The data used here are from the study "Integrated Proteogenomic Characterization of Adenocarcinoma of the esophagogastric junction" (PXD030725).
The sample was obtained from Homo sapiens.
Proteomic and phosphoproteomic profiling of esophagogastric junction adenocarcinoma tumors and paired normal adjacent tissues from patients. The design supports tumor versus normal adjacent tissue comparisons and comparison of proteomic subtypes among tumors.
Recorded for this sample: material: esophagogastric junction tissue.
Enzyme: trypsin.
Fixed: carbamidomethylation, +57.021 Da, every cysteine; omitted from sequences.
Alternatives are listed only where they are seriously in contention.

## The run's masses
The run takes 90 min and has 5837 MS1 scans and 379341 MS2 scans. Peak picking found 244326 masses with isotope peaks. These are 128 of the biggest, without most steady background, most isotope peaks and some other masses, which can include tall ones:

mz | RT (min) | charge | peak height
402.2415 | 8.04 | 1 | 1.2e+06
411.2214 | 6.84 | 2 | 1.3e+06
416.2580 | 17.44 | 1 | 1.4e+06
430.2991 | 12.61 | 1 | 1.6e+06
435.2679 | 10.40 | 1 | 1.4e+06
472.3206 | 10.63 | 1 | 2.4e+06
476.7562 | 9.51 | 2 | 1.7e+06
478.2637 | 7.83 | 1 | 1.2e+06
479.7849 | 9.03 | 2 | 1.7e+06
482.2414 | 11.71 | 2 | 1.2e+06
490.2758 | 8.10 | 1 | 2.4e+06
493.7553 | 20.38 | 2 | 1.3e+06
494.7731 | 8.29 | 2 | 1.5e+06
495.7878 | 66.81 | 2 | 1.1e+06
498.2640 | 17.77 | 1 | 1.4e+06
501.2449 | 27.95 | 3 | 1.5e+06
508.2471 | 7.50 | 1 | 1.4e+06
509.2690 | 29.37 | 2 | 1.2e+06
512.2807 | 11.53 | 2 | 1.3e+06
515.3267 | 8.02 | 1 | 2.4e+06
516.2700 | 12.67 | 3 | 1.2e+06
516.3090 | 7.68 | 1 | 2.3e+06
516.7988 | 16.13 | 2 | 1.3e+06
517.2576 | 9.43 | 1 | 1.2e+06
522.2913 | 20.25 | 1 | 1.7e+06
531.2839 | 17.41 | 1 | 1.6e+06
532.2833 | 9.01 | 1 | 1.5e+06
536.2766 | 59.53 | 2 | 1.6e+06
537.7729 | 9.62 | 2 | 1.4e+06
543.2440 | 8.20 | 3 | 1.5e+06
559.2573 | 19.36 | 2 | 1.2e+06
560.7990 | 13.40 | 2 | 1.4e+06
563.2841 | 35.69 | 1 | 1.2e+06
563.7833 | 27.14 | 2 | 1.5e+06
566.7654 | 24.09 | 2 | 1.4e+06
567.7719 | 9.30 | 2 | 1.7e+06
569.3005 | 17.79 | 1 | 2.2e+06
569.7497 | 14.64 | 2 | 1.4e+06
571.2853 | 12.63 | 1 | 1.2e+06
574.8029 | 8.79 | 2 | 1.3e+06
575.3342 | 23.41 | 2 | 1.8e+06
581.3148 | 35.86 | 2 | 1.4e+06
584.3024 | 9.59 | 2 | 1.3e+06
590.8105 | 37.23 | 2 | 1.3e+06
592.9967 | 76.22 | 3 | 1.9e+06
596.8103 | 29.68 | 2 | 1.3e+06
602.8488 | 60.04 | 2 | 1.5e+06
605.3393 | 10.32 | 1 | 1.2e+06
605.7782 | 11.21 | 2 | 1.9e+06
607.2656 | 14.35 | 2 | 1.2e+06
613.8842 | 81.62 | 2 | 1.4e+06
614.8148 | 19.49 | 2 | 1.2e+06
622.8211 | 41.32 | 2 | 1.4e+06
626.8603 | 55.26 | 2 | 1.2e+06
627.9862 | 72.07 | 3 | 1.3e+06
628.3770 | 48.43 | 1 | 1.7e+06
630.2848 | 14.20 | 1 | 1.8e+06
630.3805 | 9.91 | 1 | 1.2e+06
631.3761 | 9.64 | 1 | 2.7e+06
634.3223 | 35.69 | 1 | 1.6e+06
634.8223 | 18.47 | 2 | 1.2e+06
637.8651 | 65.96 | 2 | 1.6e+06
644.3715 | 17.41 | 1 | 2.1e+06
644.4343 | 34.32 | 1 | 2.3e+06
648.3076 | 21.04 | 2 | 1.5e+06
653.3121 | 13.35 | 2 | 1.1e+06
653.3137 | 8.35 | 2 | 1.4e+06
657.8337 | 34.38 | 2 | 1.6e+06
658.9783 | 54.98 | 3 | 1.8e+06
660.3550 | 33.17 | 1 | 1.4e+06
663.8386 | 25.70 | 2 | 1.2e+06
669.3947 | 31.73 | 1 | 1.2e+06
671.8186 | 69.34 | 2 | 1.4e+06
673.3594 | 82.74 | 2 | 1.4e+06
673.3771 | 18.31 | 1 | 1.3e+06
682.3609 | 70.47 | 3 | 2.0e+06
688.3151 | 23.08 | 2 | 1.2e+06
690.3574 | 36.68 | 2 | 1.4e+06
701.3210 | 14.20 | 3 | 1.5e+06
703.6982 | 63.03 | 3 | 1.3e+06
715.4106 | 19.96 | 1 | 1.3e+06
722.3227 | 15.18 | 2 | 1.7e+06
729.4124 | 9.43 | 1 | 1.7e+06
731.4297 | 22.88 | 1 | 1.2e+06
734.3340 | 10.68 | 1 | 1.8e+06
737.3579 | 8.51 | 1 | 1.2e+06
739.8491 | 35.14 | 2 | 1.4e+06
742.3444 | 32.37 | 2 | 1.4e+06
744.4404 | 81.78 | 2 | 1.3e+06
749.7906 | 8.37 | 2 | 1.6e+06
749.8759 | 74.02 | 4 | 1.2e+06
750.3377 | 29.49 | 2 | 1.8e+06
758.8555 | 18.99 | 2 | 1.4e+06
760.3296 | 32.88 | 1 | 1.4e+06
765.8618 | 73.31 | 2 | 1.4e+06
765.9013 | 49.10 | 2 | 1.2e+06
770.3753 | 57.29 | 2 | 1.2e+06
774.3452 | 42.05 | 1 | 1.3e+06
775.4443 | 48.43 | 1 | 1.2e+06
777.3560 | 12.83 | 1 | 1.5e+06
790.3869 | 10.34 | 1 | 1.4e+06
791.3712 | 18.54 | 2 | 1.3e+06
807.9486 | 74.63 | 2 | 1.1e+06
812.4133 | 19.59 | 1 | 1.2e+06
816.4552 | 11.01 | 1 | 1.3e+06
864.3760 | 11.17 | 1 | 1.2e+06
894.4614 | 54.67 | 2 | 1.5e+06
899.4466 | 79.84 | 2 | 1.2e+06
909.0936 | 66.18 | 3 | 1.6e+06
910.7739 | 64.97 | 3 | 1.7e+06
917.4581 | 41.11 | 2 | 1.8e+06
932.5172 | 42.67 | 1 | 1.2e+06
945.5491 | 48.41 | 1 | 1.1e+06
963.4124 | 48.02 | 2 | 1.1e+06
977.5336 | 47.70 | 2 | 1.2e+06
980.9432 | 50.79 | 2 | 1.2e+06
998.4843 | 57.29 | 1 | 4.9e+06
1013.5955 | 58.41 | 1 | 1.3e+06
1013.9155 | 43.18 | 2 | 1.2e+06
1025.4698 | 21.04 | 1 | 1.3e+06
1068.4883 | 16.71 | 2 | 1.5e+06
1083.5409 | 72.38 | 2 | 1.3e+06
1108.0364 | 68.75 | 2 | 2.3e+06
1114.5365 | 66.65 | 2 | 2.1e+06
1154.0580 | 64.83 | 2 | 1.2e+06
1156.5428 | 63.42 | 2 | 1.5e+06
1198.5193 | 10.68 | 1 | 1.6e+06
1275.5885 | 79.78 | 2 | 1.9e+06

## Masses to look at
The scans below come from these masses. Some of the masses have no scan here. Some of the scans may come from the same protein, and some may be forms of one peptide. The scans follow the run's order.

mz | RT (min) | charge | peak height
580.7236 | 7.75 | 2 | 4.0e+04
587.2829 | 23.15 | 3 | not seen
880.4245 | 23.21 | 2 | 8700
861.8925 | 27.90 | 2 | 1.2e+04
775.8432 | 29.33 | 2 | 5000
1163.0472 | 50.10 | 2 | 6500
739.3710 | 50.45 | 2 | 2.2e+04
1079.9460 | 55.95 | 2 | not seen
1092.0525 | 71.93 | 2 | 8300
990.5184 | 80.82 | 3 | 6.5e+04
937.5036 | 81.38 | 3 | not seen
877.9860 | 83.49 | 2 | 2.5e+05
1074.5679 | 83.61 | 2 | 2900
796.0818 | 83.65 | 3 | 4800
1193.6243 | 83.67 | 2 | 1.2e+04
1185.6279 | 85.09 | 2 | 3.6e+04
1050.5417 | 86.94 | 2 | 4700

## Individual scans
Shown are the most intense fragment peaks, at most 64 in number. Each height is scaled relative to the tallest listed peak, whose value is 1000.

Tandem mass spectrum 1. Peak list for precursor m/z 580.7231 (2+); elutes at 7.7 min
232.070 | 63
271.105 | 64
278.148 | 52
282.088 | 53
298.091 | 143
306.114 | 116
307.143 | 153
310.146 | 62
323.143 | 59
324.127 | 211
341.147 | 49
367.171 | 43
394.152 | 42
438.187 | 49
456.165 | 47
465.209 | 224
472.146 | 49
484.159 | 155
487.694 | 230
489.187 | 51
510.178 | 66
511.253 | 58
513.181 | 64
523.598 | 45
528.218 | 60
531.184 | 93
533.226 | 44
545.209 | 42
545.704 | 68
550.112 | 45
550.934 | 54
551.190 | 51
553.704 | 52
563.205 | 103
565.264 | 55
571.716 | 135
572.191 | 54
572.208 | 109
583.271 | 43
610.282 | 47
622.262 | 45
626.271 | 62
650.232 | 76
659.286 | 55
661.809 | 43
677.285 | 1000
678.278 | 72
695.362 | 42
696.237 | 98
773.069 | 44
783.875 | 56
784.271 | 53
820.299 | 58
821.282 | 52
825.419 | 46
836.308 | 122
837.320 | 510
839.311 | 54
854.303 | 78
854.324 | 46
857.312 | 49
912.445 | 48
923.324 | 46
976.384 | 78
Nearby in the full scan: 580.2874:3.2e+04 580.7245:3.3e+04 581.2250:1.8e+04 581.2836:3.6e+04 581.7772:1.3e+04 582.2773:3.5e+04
Explained peaks:
- 307.143: y2
- 465.209: y4
- 677.285: y6
- 837.320: y7
- 487.694: y8^2+
- 545.209: y9^2+
- 324.127: b3
- 484.159: b4
- 696.237: b6
- 854.303: b8
- 659.286: y6-H2O
- 820.299: y7-NH3
- 306.114: b3-H2O
- 563.205: b5-H2O
- 836.308: b8-H2O
- 456.165: a4
- 571.716: p-H2O^2+
- 572.208: p-NH3^2+
- 531.184: PDSAC internal
First choice: ADHCPDSACK (prob. 0.99)
From: Catenin alpha-1 (CTNNA1, P35221)

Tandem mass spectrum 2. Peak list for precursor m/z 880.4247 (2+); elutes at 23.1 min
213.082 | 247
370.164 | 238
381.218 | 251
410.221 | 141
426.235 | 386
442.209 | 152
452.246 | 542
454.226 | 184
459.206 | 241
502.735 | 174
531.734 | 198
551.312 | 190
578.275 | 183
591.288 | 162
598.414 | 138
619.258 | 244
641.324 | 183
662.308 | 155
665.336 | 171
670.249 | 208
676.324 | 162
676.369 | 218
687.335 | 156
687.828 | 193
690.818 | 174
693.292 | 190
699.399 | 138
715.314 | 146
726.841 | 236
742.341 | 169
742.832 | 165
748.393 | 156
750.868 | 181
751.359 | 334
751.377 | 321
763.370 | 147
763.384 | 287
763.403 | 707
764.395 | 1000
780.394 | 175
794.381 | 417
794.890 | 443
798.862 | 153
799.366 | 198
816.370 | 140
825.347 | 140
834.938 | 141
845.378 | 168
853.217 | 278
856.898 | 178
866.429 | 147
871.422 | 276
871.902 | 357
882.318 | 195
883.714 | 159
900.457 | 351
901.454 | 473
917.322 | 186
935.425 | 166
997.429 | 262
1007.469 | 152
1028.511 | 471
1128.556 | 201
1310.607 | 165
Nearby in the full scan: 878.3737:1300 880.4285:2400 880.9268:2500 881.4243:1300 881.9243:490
Explained peaks:
- 381.218: y3
- 452.246: y4
- 551.312: y5
- 763.403: y7
- 900.457: y8
- 1028.511: y9
- 750.868: y13^2+
- 794.381: y14^2+
- 619.258: b6
- 742.341: y13-NH3^2+
- 715.314: b7-NH3
- 798.862: b15-NH3^2+
- 871.422: p-H2O^2+
- 871.902: p-NH3^2+
- 454.226: PDVAA internal
- 751.377: y13^2+ iso1
- 794.890: y14^2+ iso1
- 799.366: b15-NH3^2+ iso1
First choice: TASQACLQHPDVAAYK (prob. 0.99)
From: Catenin alpha-1 (CTNNA1, P35221)

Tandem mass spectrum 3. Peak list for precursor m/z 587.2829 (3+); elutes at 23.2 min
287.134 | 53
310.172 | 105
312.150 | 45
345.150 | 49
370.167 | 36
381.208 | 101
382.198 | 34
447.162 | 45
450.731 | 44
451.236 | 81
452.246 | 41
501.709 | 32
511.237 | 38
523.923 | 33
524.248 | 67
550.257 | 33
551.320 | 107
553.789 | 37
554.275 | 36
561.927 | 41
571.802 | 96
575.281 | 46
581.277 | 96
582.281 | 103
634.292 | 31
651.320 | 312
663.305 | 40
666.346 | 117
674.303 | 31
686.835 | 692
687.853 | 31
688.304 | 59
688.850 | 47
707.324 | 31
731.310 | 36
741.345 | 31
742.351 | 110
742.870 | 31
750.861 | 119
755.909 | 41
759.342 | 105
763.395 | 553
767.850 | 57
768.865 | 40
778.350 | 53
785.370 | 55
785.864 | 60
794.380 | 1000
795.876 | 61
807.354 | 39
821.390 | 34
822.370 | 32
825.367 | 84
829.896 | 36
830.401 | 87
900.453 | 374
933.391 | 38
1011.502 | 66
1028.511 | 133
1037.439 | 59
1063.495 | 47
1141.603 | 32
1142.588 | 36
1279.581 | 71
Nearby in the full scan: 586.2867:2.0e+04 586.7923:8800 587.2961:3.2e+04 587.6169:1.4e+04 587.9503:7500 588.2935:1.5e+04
The same neutral mass as scan 2, at another charge and at about the same time. The peaks in common include scan 2's y3, y4, y5, y7, y8, y9, y13^2+ and y14^2+.
Explained peaks:
- 310.172: y2
- 381.208: y3
- 452.246: y4
- 551.320: y5
- 666.346: y6
- 763.395: y7
- 382.198: y7^2+
- 900.453: y8
- 450.731: y8^2+
- 1028.511: y9
- 1141.603: y10
- 651.320: y11^2+
- 686.835: y12^2+
- 750.861: y13^2+
- 794.380: y14^2+
- 829.896: y15^2+
- 1011.502: y9-NH3
- 742.351: y13-NH3^2+
- 785.370: y14-H2O^2+
- 785.864: y14-NH3^2+
- 821.390: y15-NH3^2+
- 370.167: b4-H2O
- 581.277: p-H2O^3+
- 287.134: ASQ internal
- 447.162: SQAC internal
First choice: TASQACLQHPDVAAYK (prob. 0.99)
From: Catenin alpha-1 (CTNNA1, P35221)

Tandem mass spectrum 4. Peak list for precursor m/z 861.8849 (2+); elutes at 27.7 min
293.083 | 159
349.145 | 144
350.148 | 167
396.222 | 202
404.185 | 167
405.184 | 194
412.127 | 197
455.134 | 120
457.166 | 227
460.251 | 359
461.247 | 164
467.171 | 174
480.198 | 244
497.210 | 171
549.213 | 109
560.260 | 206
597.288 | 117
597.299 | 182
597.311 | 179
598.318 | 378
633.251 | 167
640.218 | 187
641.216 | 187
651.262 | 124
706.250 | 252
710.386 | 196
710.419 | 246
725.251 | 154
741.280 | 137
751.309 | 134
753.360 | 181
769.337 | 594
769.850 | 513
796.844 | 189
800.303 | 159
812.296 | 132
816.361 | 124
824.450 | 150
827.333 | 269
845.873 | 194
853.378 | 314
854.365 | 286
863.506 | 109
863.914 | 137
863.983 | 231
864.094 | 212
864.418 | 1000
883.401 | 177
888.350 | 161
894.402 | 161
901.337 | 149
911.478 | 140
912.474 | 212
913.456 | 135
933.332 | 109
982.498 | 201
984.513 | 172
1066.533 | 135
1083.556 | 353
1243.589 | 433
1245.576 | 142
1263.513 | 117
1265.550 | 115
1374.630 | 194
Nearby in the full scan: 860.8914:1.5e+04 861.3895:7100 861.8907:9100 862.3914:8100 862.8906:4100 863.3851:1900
Explained peaks:
- 460.251: y4
- 597.311: y5
- 710.386: y6
- 824.450: y7
- 911.478: y8
- 982.498: y9
- 1083.556: y10
- 1243.589: y11
- 1374.630: y12
- 769.337: y13^2+
- 349.145: b3
- 480.198: b4
- 640.218: b5
- 741.280: b6
- 812.296: b7
- 1263.513: b11
- 1066.533: y10-NH3
- 853.378: p-NH3^2+
First choice: GQYMCTASNLHGLDR (prob. 0.99)
From: Matrix-remodeling-associated protein 5 (MXRA5, Q9NR99)

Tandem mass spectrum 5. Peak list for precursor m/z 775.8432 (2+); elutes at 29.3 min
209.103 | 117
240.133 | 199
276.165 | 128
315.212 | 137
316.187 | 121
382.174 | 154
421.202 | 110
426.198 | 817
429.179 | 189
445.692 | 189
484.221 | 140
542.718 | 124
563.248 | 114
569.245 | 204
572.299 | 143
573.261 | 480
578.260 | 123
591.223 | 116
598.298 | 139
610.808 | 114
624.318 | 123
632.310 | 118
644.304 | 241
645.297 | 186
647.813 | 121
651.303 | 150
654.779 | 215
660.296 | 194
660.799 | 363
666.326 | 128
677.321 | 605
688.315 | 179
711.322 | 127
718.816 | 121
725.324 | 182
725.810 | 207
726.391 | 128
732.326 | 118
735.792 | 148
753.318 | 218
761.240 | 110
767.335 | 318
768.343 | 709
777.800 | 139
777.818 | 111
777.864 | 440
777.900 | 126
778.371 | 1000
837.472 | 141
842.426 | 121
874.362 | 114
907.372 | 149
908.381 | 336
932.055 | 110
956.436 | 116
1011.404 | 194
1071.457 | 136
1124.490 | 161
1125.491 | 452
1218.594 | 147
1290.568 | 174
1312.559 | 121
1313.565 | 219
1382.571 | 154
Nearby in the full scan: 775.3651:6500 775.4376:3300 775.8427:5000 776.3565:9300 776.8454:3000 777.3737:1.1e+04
Explained peaks:
- 677.321: y6
- 907.372: y8
- 1125.491: y10
- 563.248: y10^2+
- 1382.571: y13
- 240.133: b3
- 426.198: b5
- 573.261: b6
- 644.304: b7
- 874.362: b9
- 316.187: y3-NH3
- 660.296: y6-NH3
- 718.816: y14-NH3^2+
- 767.335: p-NH3^2+
First choice: (+26.02)-AAAGEFADDPCSSVK (prob. 0.30) / another sequence or form (prob. 0.70)
From: Catenin alpha-1 (CTNNA1, P35221), if the peptide is right

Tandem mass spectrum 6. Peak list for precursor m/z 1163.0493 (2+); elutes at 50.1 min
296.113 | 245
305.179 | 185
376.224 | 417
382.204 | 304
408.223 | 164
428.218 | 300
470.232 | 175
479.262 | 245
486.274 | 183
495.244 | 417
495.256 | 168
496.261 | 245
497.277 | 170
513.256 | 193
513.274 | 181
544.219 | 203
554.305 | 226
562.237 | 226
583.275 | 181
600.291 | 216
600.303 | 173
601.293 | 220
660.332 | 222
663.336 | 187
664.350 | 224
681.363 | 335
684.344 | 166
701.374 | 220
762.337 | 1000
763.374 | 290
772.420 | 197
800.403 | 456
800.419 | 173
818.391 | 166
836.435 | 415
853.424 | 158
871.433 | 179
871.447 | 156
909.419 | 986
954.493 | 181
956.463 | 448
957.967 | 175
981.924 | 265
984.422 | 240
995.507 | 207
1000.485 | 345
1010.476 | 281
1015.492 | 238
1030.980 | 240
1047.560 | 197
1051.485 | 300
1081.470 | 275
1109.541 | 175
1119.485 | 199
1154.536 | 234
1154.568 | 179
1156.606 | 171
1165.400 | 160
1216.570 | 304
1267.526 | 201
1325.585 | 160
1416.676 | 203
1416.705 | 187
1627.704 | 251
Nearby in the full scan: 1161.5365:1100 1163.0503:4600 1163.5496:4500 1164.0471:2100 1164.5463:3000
Explained peaks:
- 305.179: y3
- 376.224: y4
- 762.337: y7
- 909.419: y8
- 1109.541: y10
- 1325.585: y12
- 956.463: y18^2+
- 513.274: b5
- 600.303: b6
- 800.419: b8
- 871.447: b9
- 1000.485: b10
- 1216.570: b12
- 1416.676: b14
- 495.256: b5-H2O
- 583.275: b6-NH3
- 681.363: b7-H2O
- 772.420: a8
- 1154.536: p-NH3^2+
First choice: SPQTVSVTAETDTVFPCEATGK (prob. 0.95)
From: Matrix-remodeling-associated protein 5 (MXRA5, Q9NR99)

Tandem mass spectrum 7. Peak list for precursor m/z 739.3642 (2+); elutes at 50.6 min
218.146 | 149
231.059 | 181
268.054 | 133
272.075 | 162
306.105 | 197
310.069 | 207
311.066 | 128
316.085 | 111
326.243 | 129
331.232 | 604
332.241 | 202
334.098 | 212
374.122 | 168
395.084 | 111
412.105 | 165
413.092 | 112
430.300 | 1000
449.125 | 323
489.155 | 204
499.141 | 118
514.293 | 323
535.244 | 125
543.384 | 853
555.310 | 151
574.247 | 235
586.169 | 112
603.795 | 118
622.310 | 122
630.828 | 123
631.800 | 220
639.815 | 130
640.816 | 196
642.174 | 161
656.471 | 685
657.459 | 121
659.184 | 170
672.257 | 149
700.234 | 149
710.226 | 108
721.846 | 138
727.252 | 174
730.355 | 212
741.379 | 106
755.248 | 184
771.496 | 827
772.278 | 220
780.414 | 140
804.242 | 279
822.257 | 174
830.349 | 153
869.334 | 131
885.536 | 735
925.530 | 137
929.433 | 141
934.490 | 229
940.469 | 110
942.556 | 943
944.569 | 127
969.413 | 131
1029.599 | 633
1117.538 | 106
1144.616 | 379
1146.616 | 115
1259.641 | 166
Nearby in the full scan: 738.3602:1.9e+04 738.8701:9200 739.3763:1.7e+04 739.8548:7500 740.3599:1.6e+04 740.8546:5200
Explained peaks:
- 218.146: y2
- 331.232: y3
- 430.300: y4
- 543.384: y5
- 656.471: y6
- 771.496: y7
- 885.536: y8
- 942.556: y9
- 1029.599: y10
- 1144.616: y11
- 1259.641: y12
- 334.098: b2
- 449.125: b3
- 822.257: b7
- 925.530: y9-NH3
- 804.242: b7-H2O
- 306.105: a2
- 730.355: p-H2O^2+
- 231.059: DD internal
- 326.243: IIV internal
First choice: W(+31.99)DDSGNDIIVLAK (prob. 0.90)
From: Catenin alpha-1 (CTNNA1, P35221) (or a close relative)

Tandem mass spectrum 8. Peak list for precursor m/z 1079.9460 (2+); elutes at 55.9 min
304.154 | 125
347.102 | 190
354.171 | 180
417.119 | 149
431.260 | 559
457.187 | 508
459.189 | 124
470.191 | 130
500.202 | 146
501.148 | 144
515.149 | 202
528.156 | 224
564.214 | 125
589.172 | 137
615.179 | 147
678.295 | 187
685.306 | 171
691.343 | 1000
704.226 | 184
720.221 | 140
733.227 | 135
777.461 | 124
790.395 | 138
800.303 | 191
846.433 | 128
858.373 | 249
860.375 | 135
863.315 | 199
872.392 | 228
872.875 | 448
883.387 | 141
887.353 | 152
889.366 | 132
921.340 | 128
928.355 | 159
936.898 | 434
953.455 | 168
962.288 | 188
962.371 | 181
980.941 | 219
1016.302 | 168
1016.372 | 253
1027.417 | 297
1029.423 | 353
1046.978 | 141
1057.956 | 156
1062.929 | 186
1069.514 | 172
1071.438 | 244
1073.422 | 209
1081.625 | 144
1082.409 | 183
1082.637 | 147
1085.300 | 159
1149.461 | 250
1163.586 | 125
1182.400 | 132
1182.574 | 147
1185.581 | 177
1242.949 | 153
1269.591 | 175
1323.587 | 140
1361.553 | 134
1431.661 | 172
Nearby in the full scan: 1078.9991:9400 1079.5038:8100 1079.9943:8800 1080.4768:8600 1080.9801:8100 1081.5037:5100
Explained peaks:
- 1029.423: y17^2+
- 457.187: b4
- 685.306: b6
- 887.353: b8
- 1149.461: b10
- 1361.553: b12-H2O
- 1071.438: p-NH3^2+
First choice: TPEELDDSDFETEDFDVR (prob. 0.90)
From: Catenin alpha-1 (CTNNA1, P35221)

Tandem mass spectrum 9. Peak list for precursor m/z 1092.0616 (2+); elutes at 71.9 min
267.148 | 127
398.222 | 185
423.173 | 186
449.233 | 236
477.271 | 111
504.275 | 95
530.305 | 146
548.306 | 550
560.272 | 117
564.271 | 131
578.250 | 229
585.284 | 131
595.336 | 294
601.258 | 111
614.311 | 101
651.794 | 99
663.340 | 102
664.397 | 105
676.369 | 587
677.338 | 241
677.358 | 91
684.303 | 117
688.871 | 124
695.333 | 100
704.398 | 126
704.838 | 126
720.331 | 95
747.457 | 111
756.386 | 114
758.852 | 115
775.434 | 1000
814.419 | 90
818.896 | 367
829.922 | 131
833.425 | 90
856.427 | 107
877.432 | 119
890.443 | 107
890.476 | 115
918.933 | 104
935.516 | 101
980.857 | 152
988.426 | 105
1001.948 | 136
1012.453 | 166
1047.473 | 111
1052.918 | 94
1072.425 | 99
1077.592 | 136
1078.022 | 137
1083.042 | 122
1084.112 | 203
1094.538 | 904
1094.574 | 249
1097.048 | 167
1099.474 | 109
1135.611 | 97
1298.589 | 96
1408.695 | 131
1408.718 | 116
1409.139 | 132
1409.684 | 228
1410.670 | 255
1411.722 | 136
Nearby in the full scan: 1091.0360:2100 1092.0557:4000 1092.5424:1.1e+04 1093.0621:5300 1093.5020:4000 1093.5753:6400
Explained peaks:
- 578.250: y5
- 677.338: y6
- 877.432: y8
- 1408.695: y13
- 704.838: y13^2+
- 449.233: b4
- 548.306: b5
- 676.369: b6
- 775.434: b7
- 530.305: b5-H2O
- 1083.042: p-H2O^2+
First choice: TYLAVQVPYGDVVTVACEAK (prob. 0.90)
From: Matrix-remodeling-associated protein 5 (MXRA5, Q9NR99)

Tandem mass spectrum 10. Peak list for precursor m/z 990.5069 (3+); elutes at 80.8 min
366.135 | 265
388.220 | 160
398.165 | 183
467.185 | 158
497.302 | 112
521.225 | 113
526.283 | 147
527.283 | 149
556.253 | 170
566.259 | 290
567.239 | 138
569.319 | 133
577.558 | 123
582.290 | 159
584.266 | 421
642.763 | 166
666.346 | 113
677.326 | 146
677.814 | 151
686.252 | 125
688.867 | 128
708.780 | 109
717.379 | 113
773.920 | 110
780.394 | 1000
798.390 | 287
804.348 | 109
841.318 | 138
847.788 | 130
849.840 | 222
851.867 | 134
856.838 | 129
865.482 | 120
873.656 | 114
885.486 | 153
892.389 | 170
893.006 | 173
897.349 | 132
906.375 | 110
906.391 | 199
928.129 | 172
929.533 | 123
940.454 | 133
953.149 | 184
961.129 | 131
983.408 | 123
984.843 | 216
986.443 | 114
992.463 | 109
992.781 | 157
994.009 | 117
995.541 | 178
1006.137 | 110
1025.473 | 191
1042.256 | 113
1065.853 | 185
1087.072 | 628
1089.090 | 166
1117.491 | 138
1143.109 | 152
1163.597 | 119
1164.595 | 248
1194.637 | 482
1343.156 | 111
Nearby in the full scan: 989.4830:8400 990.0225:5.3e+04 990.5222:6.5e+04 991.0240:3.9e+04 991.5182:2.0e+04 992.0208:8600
Explained peaks:
- 885.486: y7
- 865.482: y15^2+
- 1143.109: y20^2+
- 398.165: b4
- 584.266: b6
- 798.390: b8
- 467.185: b5-H2O
- 566.259: b6-H2O
- 567.239: b6-NH3
- 780.394: b8-H2O
- 984.843: p-NH3^3+
- 556.253: PCNAL internal
First choice: NPGESVTLPCNALAIPEAHLSWILPNR (prob. 0.60) / another sequence or form (prob. 0.40)
From: Matrix-remodeling-associated protein 5 (MXRA5, Q9NR99), if the peptide is right

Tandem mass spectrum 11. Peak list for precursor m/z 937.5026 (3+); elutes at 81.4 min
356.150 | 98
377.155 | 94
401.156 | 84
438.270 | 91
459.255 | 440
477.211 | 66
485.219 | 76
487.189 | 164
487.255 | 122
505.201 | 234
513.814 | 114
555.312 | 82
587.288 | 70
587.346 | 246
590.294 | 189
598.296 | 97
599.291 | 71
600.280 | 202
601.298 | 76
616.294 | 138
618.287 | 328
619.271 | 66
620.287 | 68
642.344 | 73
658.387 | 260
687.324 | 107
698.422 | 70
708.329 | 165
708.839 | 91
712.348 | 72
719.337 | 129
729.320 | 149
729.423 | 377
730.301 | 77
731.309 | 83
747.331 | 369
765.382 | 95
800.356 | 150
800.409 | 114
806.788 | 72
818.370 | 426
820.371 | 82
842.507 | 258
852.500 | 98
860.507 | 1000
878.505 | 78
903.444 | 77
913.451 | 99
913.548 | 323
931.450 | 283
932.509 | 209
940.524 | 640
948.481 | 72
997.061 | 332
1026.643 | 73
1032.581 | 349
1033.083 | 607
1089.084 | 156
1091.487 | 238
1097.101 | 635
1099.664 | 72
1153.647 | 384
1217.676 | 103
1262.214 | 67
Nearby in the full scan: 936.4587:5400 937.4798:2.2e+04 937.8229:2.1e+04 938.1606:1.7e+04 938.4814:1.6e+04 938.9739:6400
Explained peaks:
- 459.255: y4
- 587.346: y5
- 658.387: y6
- 729.423: y7
- 842.507: y8
- 913.548: y9
- 1026.643: y10
- 513.814: y10^2+
- 698.422: y14^2+
- 860.507: y17^2+
- 940.524: y18^2+
- 997.061: y19^2+
- 1032.581: y20^2+
- 1097.101: y21^2+
- 1153.647: y22^2+
- 1217.676: y23^2+
- 377.155: b4
- 505.201: b5
- 618.287: b6
- 747.331: b7
- 818.370: b8
- 931.450: b9
- 1091.487: b10
- 487.189: b5-H2O
- 600.280: b6-H2O
- 729.320: b7-H2O
- 730.301: b7-NH3
- 800.356: b8-H2O
- 913.451: b9-H2O
- 477.211: a5
- 590.294: a6
- 719.337: a7
- 438.270: PQVI internal
- 485.219: CPQV internal
- 1033.083: y20^2+ iso1
First choice: MSASQLEALCPQVINAALALAAKPQSK (prob. 0.99)
From: Catenin alpha-1 (CTNNA1, P35221)

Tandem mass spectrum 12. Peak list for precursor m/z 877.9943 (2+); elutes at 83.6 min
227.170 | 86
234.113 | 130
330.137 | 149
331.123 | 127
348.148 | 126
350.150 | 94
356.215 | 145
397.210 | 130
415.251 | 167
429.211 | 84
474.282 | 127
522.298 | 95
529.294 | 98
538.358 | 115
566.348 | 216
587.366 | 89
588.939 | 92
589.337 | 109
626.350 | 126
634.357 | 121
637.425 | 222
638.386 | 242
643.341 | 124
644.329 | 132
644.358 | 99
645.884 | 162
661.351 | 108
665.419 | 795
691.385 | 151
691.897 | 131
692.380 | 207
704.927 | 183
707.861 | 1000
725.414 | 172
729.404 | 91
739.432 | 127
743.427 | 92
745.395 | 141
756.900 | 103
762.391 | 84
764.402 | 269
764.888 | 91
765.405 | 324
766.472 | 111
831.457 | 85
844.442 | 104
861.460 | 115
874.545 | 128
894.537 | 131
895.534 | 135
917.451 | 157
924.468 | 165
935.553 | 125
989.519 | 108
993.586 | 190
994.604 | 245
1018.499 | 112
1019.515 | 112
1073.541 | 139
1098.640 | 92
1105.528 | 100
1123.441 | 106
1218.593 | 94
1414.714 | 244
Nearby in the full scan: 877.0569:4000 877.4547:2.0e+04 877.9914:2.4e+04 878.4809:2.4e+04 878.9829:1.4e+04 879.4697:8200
Explained peaks:
- 348.148: y3
- 661.351: y6
- 762.391: y7
- 861.460: y8
- 989.519: y9
- 227.170: b2
- 356.215: b3
- 566.348: b5
- 665.419: b6
- 766.472: b7
- 894.537: b8
- 993.586: b9
- 330.137: y3-H2O
- 331.123: y3-NH3
- 429.211: y4-H2O
- 643.341: y6-H2O
- 644.329: y6-NH3
- 844.442: y8-NH3
- 1073.541: y10-NH3
- 538.358: a5
- 637.425: a6
- 415.251: VTTL internal
- 638.386: PLVTQV internal
- 895.534: b8 iso1
First choice: LLEPLVTQVTTLVNTN (prob. 0.99)
From: Catenin alpha-1 (CTNNA1, P35221)

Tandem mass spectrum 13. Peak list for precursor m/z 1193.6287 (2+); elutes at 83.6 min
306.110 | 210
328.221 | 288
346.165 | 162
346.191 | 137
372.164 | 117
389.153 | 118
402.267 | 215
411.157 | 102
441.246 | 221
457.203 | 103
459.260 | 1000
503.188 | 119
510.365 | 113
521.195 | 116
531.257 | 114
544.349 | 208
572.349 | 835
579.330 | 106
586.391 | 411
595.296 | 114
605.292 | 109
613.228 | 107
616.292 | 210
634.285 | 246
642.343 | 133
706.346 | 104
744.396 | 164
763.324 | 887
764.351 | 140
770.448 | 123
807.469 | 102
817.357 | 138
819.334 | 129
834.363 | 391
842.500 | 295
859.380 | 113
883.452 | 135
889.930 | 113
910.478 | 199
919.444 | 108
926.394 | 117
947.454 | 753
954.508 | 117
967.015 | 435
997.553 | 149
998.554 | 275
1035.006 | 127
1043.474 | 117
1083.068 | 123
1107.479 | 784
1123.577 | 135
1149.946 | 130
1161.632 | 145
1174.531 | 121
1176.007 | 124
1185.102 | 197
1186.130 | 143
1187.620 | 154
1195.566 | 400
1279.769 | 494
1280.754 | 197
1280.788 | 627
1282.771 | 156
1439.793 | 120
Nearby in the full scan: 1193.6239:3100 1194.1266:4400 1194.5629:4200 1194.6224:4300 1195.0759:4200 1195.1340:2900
Explained peaks:
- 402.267: y4
- 586.391: y6
- 842.500: y9
- 1279.769: y13
- 1439.793: y14
- 997.553: y19^2+
- 306.110: b3
- 521.195: b5
- 634.285: b6
- 763.324: b7
- 834.363: b8
- 947.454: b9
- 1107.479: b10
- 457.203: b5-CH4SO
- 503.188: b5-H2O
- 883.452: b9-CH4SO
- 1043.474: b10-CH4SO
- 919.444: a9
- 1185.102: p-NH3^2+
First choice: M(+15.99)SASQLEALCPQVINAALALAAK (prob. 0.99)
From: Catenin alpha-1 (CTNNA1, P35221)

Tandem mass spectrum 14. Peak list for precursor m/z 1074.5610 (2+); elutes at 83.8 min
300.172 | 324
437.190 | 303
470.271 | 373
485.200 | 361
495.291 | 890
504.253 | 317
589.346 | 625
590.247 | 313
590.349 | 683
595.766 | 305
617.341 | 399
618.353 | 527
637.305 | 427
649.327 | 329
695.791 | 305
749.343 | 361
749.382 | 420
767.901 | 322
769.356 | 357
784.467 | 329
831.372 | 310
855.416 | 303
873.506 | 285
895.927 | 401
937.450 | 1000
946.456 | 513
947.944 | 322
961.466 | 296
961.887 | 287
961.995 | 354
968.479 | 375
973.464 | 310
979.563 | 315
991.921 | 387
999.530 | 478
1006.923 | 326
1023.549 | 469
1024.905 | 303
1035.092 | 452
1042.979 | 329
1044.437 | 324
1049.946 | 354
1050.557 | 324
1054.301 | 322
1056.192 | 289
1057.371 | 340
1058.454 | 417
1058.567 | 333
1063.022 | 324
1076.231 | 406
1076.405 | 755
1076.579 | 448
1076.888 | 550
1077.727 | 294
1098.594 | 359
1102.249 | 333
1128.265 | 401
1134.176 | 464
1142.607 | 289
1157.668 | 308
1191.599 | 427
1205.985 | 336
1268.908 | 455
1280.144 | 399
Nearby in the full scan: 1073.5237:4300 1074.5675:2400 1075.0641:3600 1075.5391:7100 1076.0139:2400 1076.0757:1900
Explained peaks:
- 769.356: y6
- 937.450: y8
- 1050.557: y9
- 968.479: y17^2+
- 470.271: b4
- 617.341: b5
- 999.530: b9
- 1098.594: b10
- 589.346: a5
First choice: VLWAFPEGVVLPAPYYGNR (prob. 0.90)
From: Matrix-remodeling-associated protein 5 (MXRA5, Q9NR99)

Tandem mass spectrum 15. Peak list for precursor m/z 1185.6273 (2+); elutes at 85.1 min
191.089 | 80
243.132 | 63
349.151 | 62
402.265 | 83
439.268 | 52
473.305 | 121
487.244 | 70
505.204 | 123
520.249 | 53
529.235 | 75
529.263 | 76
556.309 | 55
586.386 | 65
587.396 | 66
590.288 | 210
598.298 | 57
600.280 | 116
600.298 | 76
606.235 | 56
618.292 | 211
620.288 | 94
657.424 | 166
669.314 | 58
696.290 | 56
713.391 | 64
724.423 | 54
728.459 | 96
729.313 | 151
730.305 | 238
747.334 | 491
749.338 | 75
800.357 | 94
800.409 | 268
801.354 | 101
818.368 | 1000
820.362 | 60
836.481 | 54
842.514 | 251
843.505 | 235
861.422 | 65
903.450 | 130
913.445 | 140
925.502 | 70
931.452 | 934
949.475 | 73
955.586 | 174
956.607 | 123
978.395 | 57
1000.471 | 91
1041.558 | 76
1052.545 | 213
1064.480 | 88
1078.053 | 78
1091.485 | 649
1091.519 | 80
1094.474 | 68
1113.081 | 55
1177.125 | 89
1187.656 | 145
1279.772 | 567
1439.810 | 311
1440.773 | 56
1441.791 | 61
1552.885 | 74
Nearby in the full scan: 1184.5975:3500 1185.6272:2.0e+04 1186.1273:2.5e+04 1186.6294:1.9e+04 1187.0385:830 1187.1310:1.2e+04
Against scan 13, this peptide measures about 16.00 Da lighter. Recurring here: that scan's y4, y6, y9, y13 and y14. Shifted by that mass: that scan's b5 to 505.204, b6 to 618.292, b7 to 747.334, b8 to 818.368, b9 to 931.452.
Explained peaks:
- 402.265: y4
- 473.305: y5
- 586.386: y6
- 657.424: y7
- 728.459: y8
- 842.514: y9
- 955.586: y10
- 1279.772: y13
- 1439.810: y14
- 1552.885: y15
- 505.204: b5
- 618.292: b6
- 747.334: b7
- 818.368: b8
- 931.452: b9
- 1091.485: b10
- 600.280: b6-H2O
- 729.313: b7-H2O
- 730.305: b7-NH3
- 800.357: b8-H2O
- 801.354: b8-NH3
- 913.445: b9-H2O
- 903.450: a9
- 1177.125: p-NH3^2+
- 243.132: LE internal
First choice: MSASQLEALCPQVINAALALAAK (prob. 0.99)
From: Catenin alpha-1 (CTNNA1, P35221)

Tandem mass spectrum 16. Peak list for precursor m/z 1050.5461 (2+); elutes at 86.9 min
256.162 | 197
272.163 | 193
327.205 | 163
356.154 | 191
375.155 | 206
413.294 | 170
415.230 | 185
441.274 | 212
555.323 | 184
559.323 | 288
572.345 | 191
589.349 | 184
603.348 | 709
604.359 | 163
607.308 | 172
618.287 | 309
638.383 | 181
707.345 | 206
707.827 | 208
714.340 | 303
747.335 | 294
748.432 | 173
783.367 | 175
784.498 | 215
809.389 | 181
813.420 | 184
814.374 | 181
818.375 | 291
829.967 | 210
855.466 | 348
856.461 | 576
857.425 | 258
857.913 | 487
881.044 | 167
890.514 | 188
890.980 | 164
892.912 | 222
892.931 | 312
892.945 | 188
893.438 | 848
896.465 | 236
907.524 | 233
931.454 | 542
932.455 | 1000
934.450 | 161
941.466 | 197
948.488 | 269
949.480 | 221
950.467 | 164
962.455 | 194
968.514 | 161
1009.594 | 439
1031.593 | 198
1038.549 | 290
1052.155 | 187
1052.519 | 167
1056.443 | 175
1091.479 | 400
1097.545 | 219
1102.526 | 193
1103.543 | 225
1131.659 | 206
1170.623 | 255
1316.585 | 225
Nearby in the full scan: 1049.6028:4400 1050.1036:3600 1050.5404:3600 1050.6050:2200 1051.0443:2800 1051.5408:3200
Against scan 15, the neutral mass is about 270.16 Da lighter. The peaks in common include scan 15's b6, b7, b8, b9 and b10. Moved by the same mass: that scan's y9 to 572.345 (y6 here), y13 to 1009.594 (y10 here).
Explained peaks:
- 572.345: y6
- 784.498: y8
- 1009.594: y10
- 618.287: b6
- 747.335: b7
- 818.375: b8
- 931.454: b9
- 1091.479: b10
- 1316.585: b12
- 555.323: y6-NH3
First choice: MSASQLEALCPQVINAALAL (prob. 0.80) / another sequence or form (prob. 0.20)
From: Catenin alpha-1 (CTNNA1, P35221), if the peptide is right

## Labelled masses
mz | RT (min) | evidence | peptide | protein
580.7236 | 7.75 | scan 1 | ADHCPDSACK | CTNNA1
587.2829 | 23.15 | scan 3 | TASQACLQHPDVAAYK | CTNNA1
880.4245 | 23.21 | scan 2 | TASQACLQHPDVAAYK | CTNNA1
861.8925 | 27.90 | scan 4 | GQYMCTASNLHGLDR | MXRA5
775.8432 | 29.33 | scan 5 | (+26.02)-AAAGEFADDPCSSVK (only a guess) | CTNNA1, if the peptide is right
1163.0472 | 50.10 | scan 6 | SPQTVSVTAETDTVFPCEATGK | MXRA5
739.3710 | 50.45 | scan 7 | W(+31.99)DDSGNDIIVLAK | CTNNA1 (or a close relative)
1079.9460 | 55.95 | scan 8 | TPEELDDSDFETEDFDVR | CTNNA1
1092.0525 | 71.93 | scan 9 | TYLAVQVPYGDVVTVACEAK | MXRA5
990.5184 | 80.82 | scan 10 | NPGESVTLPCNALAIPEAHLSWILPNR (uncertain) | MXRA5, if the peptide is right
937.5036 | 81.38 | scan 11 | MSASQLEALCPQVINAALALAAKPQSK | CTNNA1
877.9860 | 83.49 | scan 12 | LLEPLVTQVTTLVNTN | CTNNA1
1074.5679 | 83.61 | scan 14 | VLWAFPEGVVLPAPYYGNR | MXRA5
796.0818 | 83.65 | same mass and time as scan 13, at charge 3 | M(+15.99)SASQLEALCPQVINAALALAAK | CTNNA1
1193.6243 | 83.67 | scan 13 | M(+15.99)SASQLEALCPQVINAALALAAK | CTNNA1
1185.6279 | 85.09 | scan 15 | MSASQLEALCPQVINAALALAAK | CTNNA1
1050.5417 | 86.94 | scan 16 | MSASQLEALCPQVINAALAL (uncertain) | CTNNA1, if the peptide is right

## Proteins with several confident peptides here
- Scans 1, 2, 3, 7, 8, 11, 12, 13 and 15: 7 peptides of Catenin alpha-1 (CTNNA1, P35221). These scans cover residues 28-43, 223-238, 452-478, 634-651, 705-717 and 764-773 of its 906 residues. 1 of the peptides could also come from a close relative. Scans 5 and 16 may belong here too.
- Scans 4, 6, 9 and 14: 4 peptides of Matrix-remodeling-associated protein 5 (MXRA5, Q9NR99). These scans cover residues 1859-1880, 1924-1938, 2352-2371 and 2476-2494 of its 2828 residues. Scan 10 may belong here too.